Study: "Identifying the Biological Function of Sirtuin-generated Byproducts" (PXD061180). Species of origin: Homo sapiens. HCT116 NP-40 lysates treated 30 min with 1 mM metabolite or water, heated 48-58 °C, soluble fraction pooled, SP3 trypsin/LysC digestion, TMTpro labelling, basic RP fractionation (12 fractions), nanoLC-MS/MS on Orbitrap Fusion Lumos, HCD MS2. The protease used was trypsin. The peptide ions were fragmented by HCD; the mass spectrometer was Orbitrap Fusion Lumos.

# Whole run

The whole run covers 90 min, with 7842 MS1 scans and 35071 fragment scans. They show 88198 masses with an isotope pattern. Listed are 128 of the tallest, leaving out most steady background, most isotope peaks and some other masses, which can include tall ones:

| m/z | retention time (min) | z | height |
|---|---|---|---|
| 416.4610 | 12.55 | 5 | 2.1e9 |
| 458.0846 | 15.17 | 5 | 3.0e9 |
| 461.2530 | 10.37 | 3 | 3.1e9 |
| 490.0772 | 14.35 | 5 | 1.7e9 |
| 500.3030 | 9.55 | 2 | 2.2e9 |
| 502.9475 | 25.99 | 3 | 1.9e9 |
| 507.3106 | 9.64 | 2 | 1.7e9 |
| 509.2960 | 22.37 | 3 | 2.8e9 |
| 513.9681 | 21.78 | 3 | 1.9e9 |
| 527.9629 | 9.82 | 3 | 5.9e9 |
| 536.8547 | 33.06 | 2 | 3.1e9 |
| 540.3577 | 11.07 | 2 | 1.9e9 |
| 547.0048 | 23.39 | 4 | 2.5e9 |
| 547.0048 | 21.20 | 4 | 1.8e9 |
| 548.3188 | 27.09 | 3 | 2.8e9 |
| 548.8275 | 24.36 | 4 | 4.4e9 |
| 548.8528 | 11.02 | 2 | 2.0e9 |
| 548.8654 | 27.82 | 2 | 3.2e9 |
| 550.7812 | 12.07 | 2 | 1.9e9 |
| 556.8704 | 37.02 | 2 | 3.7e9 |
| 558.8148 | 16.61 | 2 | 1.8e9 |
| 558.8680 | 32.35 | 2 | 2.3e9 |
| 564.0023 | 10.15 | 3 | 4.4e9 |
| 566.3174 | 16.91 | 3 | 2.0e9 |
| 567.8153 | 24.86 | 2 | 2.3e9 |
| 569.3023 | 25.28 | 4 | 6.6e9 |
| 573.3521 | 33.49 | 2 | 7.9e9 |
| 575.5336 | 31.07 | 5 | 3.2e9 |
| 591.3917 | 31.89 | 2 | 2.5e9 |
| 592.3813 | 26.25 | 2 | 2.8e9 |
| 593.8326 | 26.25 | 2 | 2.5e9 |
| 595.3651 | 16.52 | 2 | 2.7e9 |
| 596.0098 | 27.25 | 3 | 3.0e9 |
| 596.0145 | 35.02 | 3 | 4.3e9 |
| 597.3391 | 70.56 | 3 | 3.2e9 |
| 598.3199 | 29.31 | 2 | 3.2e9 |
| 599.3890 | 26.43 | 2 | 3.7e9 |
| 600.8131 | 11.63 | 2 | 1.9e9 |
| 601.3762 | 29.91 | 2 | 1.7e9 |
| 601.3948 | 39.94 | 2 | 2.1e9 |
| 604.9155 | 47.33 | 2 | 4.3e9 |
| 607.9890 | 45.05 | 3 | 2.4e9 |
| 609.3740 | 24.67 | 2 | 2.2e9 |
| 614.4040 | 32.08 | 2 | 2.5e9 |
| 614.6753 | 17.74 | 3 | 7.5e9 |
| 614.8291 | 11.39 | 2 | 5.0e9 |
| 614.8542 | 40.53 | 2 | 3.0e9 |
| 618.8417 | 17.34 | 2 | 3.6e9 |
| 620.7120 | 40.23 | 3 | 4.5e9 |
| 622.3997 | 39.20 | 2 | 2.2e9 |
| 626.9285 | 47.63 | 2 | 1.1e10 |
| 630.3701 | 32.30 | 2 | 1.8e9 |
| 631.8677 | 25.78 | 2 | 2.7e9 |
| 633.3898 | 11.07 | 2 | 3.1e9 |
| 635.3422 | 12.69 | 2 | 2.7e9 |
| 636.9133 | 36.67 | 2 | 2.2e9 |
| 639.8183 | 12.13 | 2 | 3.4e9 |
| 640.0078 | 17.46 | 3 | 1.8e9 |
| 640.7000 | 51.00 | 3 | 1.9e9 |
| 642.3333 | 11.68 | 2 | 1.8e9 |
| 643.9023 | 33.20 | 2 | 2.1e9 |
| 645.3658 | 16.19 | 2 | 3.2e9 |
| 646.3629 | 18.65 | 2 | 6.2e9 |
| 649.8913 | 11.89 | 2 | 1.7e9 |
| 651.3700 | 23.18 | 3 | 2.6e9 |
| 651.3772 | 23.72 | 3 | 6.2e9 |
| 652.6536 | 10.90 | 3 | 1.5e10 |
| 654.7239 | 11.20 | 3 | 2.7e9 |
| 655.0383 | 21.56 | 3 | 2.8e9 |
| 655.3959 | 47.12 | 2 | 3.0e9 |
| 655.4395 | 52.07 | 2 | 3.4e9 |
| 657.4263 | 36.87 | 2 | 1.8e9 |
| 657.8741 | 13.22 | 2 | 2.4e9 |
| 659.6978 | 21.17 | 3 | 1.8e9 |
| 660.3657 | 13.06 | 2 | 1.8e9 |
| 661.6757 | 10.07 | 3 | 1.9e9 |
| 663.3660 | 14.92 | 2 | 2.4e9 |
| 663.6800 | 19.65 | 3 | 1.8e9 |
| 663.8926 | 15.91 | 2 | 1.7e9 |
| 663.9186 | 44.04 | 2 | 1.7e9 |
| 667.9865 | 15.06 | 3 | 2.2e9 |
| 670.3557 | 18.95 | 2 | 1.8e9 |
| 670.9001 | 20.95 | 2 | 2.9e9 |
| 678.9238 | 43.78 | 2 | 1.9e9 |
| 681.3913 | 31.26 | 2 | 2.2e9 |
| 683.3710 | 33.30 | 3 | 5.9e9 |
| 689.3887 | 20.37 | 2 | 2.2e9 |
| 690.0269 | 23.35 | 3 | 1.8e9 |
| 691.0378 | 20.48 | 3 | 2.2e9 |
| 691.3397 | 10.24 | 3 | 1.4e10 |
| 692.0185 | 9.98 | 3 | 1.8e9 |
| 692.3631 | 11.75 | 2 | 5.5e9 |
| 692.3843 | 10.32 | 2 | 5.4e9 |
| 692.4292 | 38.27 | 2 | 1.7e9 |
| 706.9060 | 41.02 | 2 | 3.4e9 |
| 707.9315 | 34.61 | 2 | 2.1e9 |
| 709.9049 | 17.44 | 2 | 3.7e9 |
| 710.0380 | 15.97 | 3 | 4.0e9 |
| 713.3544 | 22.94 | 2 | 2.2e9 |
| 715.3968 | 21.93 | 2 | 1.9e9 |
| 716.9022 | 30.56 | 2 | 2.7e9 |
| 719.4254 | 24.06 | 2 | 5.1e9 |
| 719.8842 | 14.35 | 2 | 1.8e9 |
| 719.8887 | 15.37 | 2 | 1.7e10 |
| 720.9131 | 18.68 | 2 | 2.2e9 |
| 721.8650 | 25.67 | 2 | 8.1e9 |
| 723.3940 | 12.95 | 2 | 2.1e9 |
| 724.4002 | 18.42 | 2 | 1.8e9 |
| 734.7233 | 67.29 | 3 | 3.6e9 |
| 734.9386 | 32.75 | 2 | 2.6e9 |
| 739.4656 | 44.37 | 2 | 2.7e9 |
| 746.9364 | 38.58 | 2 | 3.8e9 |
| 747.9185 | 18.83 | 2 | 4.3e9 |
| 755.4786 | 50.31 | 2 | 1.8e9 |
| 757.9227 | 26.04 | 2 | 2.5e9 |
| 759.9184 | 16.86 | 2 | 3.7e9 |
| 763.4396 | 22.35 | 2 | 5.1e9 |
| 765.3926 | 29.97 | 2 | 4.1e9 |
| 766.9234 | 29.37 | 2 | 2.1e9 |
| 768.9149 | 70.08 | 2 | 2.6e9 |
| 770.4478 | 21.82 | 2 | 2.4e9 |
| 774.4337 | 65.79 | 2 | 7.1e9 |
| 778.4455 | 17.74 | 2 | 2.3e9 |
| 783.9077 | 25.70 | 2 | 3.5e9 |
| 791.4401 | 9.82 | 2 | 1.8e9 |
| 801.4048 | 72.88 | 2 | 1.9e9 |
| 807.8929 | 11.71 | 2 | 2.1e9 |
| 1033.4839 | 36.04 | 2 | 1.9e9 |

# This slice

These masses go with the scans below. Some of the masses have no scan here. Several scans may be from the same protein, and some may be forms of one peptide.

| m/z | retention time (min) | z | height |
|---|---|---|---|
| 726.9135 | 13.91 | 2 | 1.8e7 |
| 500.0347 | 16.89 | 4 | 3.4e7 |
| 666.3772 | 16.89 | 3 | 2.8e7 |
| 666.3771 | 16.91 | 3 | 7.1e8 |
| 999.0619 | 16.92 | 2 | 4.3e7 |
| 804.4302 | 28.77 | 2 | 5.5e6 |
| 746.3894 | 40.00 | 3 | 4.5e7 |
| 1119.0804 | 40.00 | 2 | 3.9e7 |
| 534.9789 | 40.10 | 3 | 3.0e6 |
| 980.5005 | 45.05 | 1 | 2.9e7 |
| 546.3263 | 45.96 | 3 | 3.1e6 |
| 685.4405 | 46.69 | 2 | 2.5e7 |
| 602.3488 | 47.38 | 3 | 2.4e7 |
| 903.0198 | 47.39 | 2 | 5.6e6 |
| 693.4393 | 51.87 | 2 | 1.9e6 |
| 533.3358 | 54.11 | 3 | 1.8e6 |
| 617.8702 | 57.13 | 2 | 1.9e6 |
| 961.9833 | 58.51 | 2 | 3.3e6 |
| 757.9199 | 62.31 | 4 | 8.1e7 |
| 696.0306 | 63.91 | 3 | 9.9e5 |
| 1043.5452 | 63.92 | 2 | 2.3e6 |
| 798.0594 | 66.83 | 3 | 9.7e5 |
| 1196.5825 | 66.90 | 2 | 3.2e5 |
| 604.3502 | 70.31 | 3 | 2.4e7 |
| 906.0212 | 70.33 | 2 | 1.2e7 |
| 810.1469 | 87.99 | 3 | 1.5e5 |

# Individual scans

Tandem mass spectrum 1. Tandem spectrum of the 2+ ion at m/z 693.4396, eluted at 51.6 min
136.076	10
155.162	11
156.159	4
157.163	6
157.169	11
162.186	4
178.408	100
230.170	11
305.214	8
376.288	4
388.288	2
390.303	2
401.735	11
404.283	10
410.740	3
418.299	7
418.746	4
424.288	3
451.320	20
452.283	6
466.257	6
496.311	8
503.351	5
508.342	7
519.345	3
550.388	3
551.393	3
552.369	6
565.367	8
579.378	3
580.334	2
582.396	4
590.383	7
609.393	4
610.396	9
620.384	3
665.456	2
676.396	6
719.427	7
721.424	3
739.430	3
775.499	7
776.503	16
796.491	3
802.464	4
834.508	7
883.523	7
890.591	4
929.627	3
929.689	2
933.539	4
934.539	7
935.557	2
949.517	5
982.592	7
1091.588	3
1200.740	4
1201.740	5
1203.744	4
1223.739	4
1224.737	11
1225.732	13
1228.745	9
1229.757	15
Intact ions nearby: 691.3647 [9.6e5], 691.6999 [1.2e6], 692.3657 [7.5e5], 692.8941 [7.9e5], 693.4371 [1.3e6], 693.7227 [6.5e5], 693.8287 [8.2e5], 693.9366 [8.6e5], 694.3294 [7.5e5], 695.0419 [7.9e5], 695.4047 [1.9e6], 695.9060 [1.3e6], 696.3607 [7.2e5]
Leading candidate: (+304.21)-LTAMTLK(+304.21) (uncertain, 50%) or (+304.21)-LTAMLTK(+304.21) (outside chance, 15%) or another sequence or form (outside chance, 35%)
Two adjacent residues could be the other way round.
What each peak is under the best match: 305.21 is cleaved tag; 390.30 is a1; 418.30 is b1; 451.32 is y1; 519.35 is b2; 590.38 is b3; 665.46 is y3; 721.42 is b4; 796.49 is y4; 935.56 is b6

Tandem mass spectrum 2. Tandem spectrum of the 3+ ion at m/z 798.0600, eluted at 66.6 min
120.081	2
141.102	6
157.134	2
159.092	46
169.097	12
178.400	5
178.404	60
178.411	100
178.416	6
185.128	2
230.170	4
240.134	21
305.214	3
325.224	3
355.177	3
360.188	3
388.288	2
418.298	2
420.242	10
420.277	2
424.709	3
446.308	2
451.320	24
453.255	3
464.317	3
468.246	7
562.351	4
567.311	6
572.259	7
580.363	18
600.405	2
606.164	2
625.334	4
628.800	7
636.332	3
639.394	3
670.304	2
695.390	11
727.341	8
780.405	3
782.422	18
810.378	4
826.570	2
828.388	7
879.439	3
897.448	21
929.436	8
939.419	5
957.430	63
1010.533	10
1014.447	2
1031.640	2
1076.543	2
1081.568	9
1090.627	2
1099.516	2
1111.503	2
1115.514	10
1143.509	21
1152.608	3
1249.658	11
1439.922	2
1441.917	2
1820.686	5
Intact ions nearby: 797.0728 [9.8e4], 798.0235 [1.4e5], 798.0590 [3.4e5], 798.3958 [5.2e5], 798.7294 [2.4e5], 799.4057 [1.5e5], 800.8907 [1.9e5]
Leading candidate: (+304.21)-DFC(+57.02)TEWPAALDSDEK(+304.21) (secure, 99%)
What each peak is: 120.08 is imm. F; 141.10 is internal-PA-CO; 157.13 is internal-AL-CO; 159.09 is imm. W; 169.10 is internal-PA; 185.13 is internal-AL; 240.13 is internal-PAA; 305.21 is cleaved tag; 355.18 is internal-WPA; 420.24 is b1; 451.32 is y1; 468.25 is internal-PAALD; 562.35 is y2-H2O; 567.31 is b2; 580.36 is y2; 625.33 is y9^2; 695.39 is y3; 727.34 is b3; 782.42 is y4; 810.38 is b4-H2O; 828.39 is b4; 879.44 is y5-H2O; 897.45 is y5; 929.44 is a5; 939.42 is b5-H2O; 957.43 is b5; 1010.53 is y6; 1081.57 is y7; 1115.51 is a6; 1143.51 is b6; 1152.61 is y8; 1249.66 is y9

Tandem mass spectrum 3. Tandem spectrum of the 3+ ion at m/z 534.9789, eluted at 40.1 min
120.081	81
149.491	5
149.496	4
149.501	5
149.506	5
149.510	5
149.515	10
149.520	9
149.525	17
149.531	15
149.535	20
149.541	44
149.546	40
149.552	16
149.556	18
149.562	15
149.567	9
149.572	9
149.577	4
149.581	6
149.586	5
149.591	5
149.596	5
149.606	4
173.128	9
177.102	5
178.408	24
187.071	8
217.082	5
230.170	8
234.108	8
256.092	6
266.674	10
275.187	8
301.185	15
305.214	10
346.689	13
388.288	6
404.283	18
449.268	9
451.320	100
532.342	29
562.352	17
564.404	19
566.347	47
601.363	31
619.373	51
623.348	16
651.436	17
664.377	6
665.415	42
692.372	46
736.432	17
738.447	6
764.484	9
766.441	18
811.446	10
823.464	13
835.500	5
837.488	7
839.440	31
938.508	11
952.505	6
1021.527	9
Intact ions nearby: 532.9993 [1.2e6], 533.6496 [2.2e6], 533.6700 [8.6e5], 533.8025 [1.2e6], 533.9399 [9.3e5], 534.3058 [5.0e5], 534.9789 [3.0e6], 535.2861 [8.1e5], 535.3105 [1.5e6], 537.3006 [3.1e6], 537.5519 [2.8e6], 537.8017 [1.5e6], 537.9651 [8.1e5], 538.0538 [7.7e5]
Leading candidate: (+304.21)-SGIGFGESLK(+304.21) (probable, 90%)
What each peak is: 120.08 is imm. F; 305.21 is cleaved tag; 449.27 is b2; 451.32 is y1; 562.35 is b3; 564.40 is y2; 601.36 is b4-H2O; 619.37 is b4; 651.44 is y3; 738.45 is a5; 766.44 is b5; 823.46 is b6; 952.51 is b7; 1021.53 is b8-H2O
Further peaks fit a co-eluting peptide: (+304.21)-VQC(+57.02)FVVDK(+304.21) (3+), giving 532.34 is b2; 566.35 is y2; 665.42 is y3; 692.37 is b3; 764.48 is y4; 839.44 is b4; 938.51 is b5

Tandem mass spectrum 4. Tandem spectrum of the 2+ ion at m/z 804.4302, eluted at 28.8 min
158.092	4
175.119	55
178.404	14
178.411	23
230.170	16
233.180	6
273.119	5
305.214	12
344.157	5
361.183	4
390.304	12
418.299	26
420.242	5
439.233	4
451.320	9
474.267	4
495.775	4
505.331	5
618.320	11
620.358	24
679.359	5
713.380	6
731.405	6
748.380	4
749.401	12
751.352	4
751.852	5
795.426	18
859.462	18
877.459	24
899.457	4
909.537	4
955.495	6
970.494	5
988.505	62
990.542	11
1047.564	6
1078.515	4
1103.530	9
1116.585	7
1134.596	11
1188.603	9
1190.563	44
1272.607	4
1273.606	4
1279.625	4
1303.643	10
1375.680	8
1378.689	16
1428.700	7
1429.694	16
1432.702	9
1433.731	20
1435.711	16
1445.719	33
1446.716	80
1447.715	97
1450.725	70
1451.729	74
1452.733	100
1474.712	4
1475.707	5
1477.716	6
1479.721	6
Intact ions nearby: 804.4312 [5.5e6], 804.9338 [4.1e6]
Leading candidate: (+304.21)-ISDEQLGSIADR (secure, 99%)
What each peak is: 158.09 is y1-NH3; 175.12 is y1; 273.12 is y2-NH3; 305.21 is cleaved tag; 344.16 is y3-NH3; 361.18 is y3; 390.30 is a1; 418.30 is b1; 474.27 is y4; 505.33 is b2; 618.32 is y6; 620.36 is b3; 731.41 is y7; 749.40 is b4; 795.43 is prec-H2O^2; 859.46 is y8; 877.46 is b5; 970.49 is y9-H2O; 988.51 is y9; 990.54 is b6; 1047.56 is b7; 1103.53 is y10; 1116.59 is b8-H2O; 1134.60 is b8; 1190.56 is y11

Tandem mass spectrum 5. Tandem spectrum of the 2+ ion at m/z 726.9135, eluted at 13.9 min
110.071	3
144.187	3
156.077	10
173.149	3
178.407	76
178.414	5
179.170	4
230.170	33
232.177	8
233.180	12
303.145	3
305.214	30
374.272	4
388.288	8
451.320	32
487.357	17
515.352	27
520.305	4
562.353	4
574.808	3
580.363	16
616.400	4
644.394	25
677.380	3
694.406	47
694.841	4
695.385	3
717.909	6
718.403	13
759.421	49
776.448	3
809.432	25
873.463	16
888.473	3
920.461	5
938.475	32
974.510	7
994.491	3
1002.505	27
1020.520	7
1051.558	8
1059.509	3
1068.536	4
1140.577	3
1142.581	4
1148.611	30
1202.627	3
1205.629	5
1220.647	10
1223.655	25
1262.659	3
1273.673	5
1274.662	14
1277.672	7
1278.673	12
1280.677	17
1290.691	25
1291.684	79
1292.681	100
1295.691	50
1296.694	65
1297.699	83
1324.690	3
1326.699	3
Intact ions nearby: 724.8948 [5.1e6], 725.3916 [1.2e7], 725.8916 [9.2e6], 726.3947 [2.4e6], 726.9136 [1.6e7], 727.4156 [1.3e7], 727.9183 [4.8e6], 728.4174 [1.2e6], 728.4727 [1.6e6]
Leading candidate: (+304.21)-PIEDNEK(+304.21) (secure, 99%)
What each peak is: 305.21 is cleaved tag; 374.27 is a1; 451.32 is y1; 487.36 is a2; 515.35 is b2; 562.35 is y2-H2O; 580.36 is y2; 616.40 is a3; 644.39 is b3; 677.38 is y3-NH3; 694.41 is y3; 717.91 is prec-H2O^2; 718.40 is prec-NH3^2; 759.42 is b4; 809.43 is y4; 873.46 is b5; 920.46 is y5-H2O; 938.48 is y5; 974.51 is a6; 1002.51 is b6; 1051.56 is y6

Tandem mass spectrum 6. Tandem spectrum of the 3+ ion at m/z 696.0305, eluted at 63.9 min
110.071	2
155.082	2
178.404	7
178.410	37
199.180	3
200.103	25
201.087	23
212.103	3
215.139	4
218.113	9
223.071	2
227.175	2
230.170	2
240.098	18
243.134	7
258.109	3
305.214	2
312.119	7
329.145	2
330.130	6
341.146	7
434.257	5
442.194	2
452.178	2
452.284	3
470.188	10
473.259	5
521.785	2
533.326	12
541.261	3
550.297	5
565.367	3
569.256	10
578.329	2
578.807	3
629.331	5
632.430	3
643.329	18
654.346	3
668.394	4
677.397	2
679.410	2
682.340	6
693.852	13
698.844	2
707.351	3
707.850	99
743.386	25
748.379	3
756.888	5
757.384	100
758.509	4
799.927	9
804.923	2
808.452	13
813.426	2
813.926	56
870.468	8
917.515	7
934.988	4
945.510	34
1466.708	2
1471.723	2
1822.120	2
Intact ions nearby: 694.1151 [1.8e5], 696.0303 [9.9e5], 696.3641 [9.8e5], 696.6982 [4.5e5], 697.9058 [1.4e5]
Leading candidate: (+304.21)-FLNEHPGGEEVLLEQA (secure, 99%)
What each peak is: 110.07 is imm. H; 155.08 is internal-PG; 199.18 is internal-LL-CO; 200.10 is y2-H2O; 201.09 is y2-NH3; 212.10 is internal-PGG; 215.14 is internal-LE-CO; 218.11 is y2; 227.18 is internal-LL; 240.10 is internal-EQ-H2O; 243.13 is internal-LE; 258.11 is internal-EQ; 305.21 is cleaved tag; 329.15 is y3-H2O; 330.13 is y3-NH3; 341.15 is internal-PGGE; 452.28 is b1; 470.19 is internal-PGGEE; 473.26 is b5^2; 521.79 is b6^2; 550.30 is b7^2; 565.37 is b2; 569.26 is internal-PGGEEV; 578.81 is b8^2; 643.33 is b9^2; 679.41 is b3; 698.84 is b10-H2O^2; 707.85 is b10^2; 748.38 is b11-H2O^2; 757.38 is b11^2; 804.92 is b12-H2O^2; 808.45 is b4; 813.93 is b12^2; 870.47 is b13^2; 917.52 is a5; 934.99 is b14^2; 945.51 is b5

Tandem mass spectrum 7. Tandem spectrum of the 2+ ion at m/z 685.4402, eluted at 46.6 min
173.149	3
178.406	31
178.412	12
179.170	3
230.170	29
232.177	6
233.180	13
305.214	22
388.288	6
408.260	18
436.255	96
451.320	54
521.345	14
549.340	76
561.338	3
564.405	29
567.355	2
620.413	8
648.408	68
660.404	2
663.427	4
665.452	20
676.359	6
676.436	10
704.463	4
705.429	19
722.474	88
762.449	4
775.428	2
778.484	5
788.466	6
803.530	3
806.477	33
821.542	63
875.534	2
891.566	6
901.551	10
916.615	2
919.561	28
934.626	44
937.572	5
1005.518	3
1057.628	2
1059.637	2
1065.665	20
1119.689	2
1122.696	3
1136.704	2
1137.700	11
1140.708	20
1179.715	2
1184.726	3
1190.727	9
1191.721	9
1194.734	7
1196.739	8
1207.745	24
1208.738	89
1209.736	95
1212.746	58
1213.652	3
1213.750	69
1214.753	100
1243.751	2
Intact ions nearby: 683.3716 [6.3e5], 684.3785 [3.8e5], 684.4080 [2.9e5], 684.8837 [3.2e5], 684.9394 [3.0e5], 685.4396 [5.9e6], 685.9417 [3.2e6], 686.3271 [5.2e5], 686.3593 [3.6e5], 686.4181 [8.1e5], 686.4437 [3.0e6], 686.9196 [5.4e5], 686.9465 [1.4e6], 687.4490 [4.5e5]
Leading candidate: (+304.21)-MIVGTLK(+304.21) (secure, 99%)
What each peak is: 305.21 is cleaved tag; 408.26 is a1; 436.26 is b1; 451.32 is y1; 521.35 is a2; 549.34 is b2; 564.41 is y2; 620.41 is a3; 648.41 is b3; 665.45 is y3; 676.44 is prec-H2O^2; 704.46 is y4-H2O; 705.43 is b4; 722.47 is y4; 778.48 is a5; 788.47 is b5-H2O; 803.53 is y5-H2O; 806.48 is b5; 821.54 is y5; 891.57 is a6; 901.55 is b6-H2O; 916.62 is y6-H2O; 919.56 is b6; 934.63 is y6

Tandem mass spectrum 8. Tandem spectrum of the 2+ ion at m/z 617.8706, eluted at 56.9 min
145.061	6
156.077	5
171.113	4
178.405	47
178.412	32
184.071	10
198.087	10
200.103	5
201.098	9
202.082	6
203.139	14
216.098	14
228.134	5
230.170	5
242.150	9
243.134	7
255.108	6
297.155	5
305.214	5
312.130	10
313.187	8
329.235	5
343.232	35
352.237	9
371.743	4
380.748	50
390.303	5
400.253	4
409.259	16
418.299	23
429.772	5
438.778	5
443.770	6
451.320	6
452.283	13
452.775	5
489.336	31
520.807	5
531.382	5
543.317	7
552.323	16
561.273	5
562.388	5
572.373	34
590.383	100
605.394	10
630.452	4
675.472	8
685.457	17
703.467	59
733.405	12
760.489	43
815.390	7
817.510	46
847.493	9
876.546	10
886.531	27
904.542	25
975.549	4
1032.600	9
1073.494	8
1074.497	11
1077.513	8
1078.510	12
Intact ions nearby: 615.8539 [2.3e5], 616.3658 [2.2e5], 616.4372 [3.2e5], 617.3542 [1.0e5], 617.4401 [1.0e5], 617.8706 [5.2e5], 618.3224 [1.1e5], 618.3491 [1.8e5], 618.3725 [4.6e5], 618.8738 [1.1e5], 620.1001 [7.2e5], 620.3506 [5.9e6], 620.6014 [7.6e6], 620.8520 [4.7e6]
Leading candidate: (+304.21)-LATLGGSQAL (secure, 99%)
What each peak is: 145.06 is internal-GS; 171.11 is internal-LG; 184.07 is internal-GGS-H2O; 198.09 is internal-SQ-H2O; 200.10 is internal-QA; 202.08 is internal-GGS; 203.14 is y2; 216.10 is internal-SQ; 228.13 is internal-LGG; 305.21 is cleaved tag; 313.19 is y3-H2O; 390.30 is a1; 418.30 is b1; 489.34 is b2; 562.39 is a3; 572.37 is b3-H2O; 590.38 is b3; 675.47 is a4; 685.46 is b4-H2O; 703.47 is b4; 760.49 is b5; 817.51 is b6; 876.55 is a7; 886.53 is b7-H2O; 904.54 is b7; 1032.60 is b8

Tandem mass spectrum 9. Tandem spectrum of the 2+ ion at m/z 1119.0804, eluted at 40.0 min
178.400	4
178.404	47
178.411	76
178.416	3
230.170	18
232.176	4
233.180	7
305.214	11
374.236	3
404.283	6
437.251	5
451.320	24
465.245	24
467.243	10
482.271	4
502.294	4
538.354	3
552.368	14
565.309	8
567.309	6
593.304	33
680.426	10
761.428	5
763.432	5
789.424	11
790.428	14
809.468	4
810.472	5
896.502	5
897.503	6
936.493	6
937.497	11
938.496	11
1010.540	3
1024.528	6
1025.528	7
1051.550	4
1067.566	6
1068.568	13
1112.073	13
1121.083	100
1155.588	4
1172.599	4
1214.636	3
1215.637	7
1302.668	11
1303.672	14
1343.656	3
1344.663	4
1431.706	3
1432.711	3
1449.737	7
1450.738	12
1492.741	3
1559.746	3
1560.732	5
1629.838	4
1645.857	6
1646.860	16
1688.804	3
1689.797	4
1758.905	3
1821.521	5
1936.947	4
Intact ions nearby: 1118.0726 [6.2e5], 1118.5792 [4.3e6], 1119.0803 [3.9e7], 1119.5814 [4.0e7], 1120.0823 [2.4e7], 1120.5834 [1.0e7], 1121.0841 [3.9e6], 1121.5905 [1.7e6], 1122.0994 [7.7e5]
Leading candidate: (+304.21)-C(+57.02)QPVFSFGNSEQTK(+304.21) (secure, 99%)
What each peak is: 305.21 is cleaved tag; 437.25 is a1; 451.32 is y1; 465.25 is b1; 552.37 is y2; 565.31 is a2; 593.30 is b2; 680.43 is y3; 761.43 is a4; 789.42 is b4; 809.47 is y4; 896.50 is y5; 936.49 is b5; 1010.54 is y6; 1067.57 is y7; 1214.64 is y8; 1431.71 is y10-NH3; 1432.71 is y10-NH3 isotope

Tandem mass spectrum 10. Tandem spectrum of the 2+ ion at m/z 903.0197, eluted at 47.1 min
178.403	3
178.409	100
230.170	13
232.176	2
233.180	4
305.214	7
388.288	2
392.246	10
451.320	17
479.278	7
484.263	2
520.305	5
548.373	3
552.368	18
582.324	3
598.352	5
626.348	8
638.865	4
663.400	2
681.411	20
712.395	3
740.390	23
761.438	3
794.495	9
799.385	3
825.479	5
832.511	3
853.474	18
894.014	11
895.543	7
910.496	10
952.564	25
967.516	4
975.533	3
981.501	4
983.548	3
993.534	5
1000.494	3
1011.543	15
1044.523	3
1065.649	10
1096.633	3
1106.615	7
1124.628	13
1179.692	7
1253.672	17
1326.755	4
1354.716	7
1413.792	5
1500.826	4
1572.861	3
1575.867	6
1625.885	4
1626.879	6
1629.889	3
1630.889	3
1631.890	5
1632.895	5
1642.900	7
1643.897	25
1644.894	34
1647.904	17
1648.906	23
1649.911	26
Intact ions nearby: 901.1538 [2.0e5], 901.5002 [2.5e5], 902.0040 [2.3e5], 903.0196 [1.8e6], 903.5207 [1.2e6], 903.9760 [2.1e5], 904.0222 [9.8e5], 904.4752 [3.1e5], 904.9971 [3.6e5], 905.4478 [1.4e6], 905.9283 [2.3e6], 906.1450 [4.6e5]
Leading candidate: (+304.21)-SSFNLGTIETK(+304.21) (secure, 99%)
What each peak is: 305.21 is cleaved tag; 392.25 is b1; 451.32 is y1; 479.28 is b2; 552.37 is y2; 598.35 is a3; 626.35 is b3; 663.40 is y3-H2O; 681.41 is y3; 712.40 is a4; 740.39 is b4; 794.50 is y4; 825.48 is a5; 853.47 is b5; 894.01 is prec-H2O^2; 895.54 is y5; 910.50 is b6; 952.56 is y6; 983.55 is a7; 993.53 is b7-H2O; 1011.54 is b7; 1065.65 is y7; 1096.63 is a8; 1106.62 is b8-H2O; 1124.63 is b8; 1179.69 is y8; 1253.67 is b9; 1326.76 is y9; 1354.72 is b10; 1413.79 is y10

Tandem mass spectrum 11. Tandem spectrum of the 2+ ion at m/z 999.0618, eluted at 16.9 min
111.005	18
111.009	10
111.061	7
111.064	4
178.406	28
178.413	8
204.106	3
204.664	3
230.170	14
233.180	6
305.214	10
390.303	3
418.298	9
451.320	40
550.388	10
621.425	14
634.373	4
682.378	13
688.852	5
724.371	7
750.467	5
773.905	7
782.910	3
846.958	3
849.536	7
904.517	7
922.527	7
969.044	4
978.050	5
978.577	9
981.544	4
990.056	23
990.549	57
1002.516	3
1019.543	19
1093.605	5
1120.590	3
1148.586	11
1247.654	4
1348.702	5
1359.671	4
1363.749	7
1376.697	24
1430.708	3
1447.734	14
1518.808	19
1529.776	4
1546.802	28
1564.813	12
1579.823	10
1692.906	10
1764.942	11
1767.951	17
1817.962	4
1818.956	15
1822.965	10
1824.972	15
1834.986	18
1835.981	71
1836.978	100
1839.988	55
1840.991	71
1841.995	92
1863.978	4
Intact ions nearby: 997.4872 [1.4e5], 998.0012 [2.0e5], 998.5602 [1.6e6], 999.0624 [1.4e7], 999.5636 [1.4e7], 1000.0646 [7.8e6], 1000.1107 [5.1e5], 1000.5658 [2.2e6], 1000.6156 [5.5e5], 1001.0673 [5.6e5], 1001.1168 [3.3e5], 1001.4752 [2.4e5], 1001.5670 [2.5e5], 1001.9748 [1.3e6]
Leading candidate: (+304.21)-ISENRDEVEAVK(+304.21) (secure, 99%)
What each peak is: 305.21 is cleaved tag; 390.30 is a1; 418.30 is b1; 451.32 is y1; 550.39 is y2; 621.43 is y3; 634.37 is b3; 682.38 is y9^2; 688.85 is b9^2; 724.37 is b10^2; 750.47 is y4; 773.91 is b11^2; 849.54 is y5; 904.52 is b5; 978.58 is y6; 990.06 is prec-H2O^2; 990.55 is prec-NH3^2; 1002.52 is b6-NH3; 1019.54 is b6; 1093.61 is y7; 1120.59 is a7; 1148.59 is b7; 1247.65 is b8; 1348.70 is a9; 1359.67 is b9-NH3; 1363.75 is y9; 1376.70 is b9; 1430.71 is b10-NH3; 1447.73 is b10; 1518.81 is a11; 1529.78 is b11-NH3; 1546.80 is b11; 1579.82 is y11

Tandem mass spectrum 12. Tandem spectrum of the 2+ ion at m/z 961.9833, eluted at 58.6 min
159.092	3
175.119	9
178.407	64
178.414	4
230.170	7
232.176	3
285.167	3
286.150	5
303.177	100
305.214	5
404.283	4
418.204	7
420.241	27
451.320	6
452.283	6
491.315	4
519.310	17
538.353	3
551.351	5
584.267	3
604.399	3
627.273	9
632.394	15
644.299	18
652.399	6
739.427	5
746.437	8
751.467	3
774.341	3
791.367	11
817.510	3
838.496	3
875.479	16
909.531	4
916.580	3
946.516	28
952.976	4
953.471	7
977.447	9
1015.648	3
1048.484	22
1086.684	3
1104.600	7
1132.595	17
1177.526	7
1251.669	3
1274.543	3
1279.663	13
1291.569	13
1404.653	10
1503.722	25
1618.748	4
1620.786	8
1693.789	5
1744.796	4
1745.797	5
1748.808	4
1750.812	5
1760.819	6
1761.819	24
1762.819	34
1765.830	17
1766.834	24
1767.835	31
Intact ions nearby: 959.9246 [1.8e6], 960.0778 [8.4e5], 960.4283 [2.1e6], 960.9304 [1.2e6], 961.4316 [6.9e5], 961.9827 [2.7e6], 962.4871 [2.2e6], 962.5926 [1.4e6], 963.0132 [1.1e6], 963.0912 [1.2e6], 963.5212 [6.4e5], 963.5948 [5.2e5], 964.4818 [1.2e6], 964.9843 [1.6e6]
Leading candidate: (+304.21)-DVINEAWFPEDQR (secure, 99%)
What each peak is: 159.09 is imm. W; 175.12 is y1; 285.17 is y2-H2O; 286.15 is y2-NH3; 303.18 is y2; 305.21 is cleaved tag; 418.20 is y3; 420.24 is b1; 491.32 is a2; 519.31 is b2; 604.40 is a3; 627.27 is y5-NH3; 632.39 is b3; 644.30 is y5; 746.44 is b4; 774.34 is y6-NH3; 791.37 is y6; 875.48 is b5; 946.52 is b6; 952.98 is prec-H2O^2; 953.47 is prec-NH3^2; 977.45 is y7; 1048.48 is y8; 1104.60 is a7; 1132.60 is b7; 1177.53 is y9; 1251.67 is a8; 1274.54 is y10-NH3; 1279.66 is b8; 1291.57 is y10; 1404.65 is y11; 1503.72 is y12; 1620.79 is b11

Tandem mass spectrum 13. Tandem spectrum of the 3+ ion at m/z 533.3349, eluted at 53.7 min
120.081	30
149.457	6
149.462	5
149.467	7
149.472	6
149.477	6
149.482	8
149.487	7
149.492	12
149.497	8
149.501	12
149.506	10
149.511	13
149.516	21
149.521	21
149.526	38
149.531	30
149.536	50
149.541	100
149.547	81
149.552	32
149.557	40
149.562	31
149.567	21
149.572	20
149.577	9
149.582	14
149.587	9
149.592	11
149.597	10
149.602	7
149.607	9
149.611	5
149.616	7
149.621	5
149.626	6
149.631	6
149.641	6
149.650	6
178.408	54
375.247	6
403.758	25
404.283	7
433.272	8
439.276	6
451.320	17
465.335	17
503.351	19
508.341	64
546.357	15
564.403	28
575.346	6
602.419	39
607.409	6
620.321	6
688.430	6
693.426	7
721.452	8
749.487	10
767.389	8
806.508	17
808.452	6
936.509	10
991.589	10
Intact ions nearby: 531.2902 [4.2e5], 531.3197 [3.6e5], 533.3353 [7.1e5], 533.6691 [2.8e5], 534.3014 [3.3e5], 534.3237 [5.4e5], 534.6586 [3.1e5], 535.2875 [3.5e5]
Leading candidate: (+304.21)-VVVFGAGGVGK(+304.21) (secure, 99%)
What each peak is: 120.08 is imm. F; 404.28 is b1; 451.32 is y1; 503.35 is b2; 508.34 is y2; 602.42 is b3; 607.41 is y3; 721.45 is y5; 749.49 is b4; 806.51 is b5; 991.59 is b8

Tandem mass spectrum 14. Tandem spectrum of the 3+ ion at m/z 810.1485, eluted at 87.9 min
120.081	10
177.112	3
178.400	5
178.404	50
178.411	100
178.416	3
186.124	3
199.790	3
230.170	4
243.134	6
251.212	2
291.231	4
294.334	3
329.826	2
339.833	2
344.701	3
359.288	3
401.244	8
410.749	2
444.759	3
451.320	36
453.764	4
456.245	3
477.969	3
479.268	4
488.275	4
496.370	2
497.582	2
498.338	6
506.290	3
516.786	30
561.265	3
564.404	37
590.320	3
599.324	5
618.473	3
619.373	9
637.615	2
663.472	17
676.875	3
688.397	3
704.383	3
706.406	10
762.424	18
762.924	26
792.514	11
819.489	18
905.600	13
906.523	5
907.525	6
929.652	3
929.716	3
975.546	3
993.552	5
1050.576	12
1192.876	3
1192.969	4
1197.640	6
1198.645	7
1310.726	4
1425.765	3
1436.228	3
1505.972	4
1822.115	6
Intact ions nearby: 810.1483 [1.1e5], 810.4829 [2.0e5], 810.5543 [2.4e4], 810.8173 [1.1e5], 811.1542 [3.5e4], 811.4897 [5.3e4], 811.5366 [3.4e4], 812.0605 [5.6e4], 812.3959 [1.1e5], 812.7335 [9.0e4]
Leading candidate: (+304.21)-SNLSLSSGFLNVLEVLK(+304.21) (secure, 99%)
What each peak is: 120.08 is imm. F; 451.32 is y1; 456.25 is internal-NVLE; 488.28 is b2-H2O; 506.29 is b2; 564.40 is y2; 619.37 is b3; 663.47 is y3; 688.40 is b4-H2O; 706.41 is b4; 792.51 is y4; 819.49 is b5; 905.60 is y5; 906.52 is b6; 907.53 is b6 isotope; 975.55 is b7-H2O; 993.55 is b7; 1050.58 is b8; 1197.64 is b9; 1198.65 is b9 isotope; 1310.73 is b10

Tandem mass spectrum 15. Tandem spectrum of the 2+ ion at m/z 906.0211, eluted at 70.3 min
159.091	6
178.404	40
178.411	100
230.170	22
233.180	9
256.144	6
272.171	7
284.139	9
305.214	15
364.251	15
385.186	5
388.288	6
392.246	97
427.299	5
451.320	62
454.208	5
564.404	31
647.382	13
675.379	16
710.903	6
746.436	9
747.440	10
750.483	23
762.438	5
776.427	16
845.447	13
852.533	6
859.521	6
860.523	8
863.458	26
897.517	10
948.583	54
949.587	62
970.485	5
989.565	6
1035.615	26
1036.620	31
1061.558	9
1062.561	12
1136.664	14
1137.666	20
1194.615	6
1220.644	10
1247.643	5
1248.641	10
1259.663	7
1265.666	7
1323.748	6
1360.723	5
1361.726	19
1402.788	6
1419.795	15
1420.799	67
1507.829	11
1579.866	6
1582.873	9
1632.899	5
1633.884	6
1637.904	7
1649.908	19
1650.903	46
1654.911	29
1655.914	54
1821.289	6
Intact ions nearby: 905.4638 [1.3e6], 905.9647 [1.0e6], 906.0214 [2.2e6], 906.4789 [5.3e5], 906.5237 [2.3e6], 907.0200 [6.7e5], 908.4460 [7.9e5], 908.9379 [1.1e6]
Leading candidate: (+304.21)-SPWTSPTWLK(+304.21) (secure, 99%)
What each peak is: 159.09 is imm. W; 305.21 is cleaved tag; 364.25 is a1; 385.19 is internal-PWT; 392.25 is b1; 451.32 is y1; 564.40 is y2; 647.38 is a3; 675.38 is b3; 750.48 is y3; 776.43 is b4; 845.45 is b5-H2O; 863.46 is b5; 948.58 is y5; 949.59 is y5 isotope; 1035.62 is y6; 1036.62 is y6 isotope; 1061.56 is b7; 1136.66 is y7; 1247.64 is b8; 1360.72 is b9; 1419.80 is y9

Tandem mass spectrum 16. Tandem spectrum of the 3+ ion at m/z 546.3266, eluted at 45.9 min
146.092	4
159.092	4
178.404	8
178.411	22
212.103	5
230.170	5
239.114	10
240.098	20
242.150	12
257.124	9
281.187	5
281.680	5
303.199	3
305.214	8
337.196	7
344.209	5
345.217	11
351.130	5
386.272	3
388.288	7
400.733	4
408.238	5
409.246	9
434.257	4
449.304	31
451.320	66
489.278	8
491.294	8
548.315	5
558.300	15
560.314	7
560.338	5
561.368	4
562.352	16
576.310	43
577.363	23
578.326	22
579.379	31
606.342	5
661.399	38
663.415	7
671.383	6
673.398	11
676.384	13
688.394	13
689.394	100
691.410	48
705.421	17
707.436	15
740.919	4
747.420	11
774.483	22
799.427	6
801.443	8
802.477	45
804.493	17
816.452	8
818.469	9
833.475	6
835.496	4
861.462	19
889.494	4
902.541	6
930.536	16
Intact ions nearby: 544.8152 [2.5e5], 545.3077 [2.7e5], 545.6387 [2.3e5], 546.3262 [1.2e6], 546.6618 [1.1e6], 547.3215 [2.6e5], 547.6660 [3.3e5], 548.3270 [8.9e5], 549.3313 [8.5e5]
Leading candidate: not identified

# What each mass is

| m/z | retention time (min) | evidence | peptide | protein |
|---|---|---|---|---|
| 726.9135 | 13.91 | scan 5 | (+304.21)-PIEDNEK(+304.21) | CHP1 |
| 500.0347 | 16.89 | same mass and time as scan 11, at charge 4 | (+304.21)-ISENRDEVEAVK(+304.21) | GDA |
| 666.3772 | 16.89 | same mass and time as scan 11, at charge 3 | (+304.21)-ISENRDEVEAVK(+304.21) | GDA |
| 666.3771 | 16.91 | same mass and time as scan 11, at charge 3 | (+304.21)-ISENRDEVEAVK(+304.21) | GDA |
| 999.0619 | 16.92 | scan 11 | (+304.21)-ISENRDEVEAVK(+304.21) | GDA |
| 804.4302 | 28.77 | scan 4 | (+304.21)-ISDEQLGSIADR | CHP1 |
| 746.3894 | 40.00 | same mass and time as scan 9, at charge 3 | (+304.21)-C(+57.02)QPVFSFGNSEQTK(+304.21) | NUP153 |
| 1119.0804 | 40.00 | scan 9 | (+304.21)-C(+57.02)QPVFSFGNSEQTK(+304.21) | NUP153 |
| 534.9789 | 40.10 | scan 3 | (+304.21)-SGIGFGESLK(+304.21) | NUP153 |
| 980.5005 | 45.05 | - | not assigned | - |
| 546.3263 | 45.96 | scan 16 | not assigned | - |
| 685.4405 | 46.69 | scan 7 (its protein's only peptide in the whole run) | (+304.21)-MIVGTLK(+304.21) | LSM8 (rests on one peptide) |
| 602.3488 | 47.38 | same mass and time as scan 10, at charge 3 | (+304.21)-SSFNLGTIETK(+304.21) | NUP153 |
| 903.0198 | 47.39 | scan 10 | (+304.21)-SSFNLGTIETK(+304.21) | NUP153 |
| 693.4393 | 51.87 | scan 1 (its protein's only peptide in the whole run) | (+304.21)-LTAMTLK(+304.21) (uncertain) | NOCT, if the peptide is right (rests on one peptide) |
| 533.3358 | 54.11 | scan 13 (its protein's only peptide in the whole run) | (+304.21)-VVVFGAGGVGK(+304.21) | DIRAS1 (rests on one peptide) |
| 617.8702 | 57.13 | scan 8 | (+304.21)-LATLGGSQAL | GDA |
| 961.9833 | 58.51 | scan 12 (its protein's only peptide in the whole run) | (+304.21)-DVINEAWFPEDQR | PCSK9 (rests on one peptide) |
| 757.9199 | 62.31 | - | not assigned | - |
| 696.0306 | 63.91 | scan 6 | (+304.21)-FLNEHPGGEEVLLEQA | CYB5B |
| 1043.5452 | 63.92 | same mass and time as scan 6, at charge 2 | (+304.21)-FLNEHPGGEEVLLEQA | CYB5B |
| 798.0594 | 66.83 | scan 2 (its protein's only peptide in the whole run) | (+304.21)-DFC(+57.02)TEWPAALDSDEK(+304.21) | MRPS35 (rests on one peptide) |
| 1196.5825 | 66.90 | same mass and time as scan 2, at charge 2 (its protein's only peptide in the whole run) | (+304.21)-DFC(+57.02)TEWPAALDSDEK(+304.21) | MRPS35 (rests on one peptide) |
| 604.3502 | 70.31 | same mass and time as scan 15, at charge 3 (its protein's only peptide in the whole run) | (+304.21)-SPWTSPTWLK(+304.21) | GBA1 (rests on one peptide) |
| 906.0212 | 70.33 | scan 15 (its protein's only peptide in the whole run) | (+304.21)-SPWTSPTWLK(+304.21) | GBA1 (rests on one peptide) |
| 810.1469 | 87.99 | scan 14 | (+304.21)-SNLSLSSGFLNVLEVLK(+304.21) | GDA |

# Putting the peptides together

- Scans 3, 9 and 10: 3 peptides of Nuclear pore complex protein Nup153 (NUP153, P49790). These scans cover residues 648-657, 1046-1056 and 1129-1142 of its 1475 residues.
- Scans 4 and 5: 2 peptides of Calcineurin B homologous protein 1 (CHP1, Q99653). These scans cover residues 92-98 and 147-158 of its 195 residues.
- Scans 8, 11 and 14: 3 peptides of Guanine deaminase (GDA, Q9Y2T3). These scans cover residues 241-252, 304-320 and 371-380 of its 454 residues.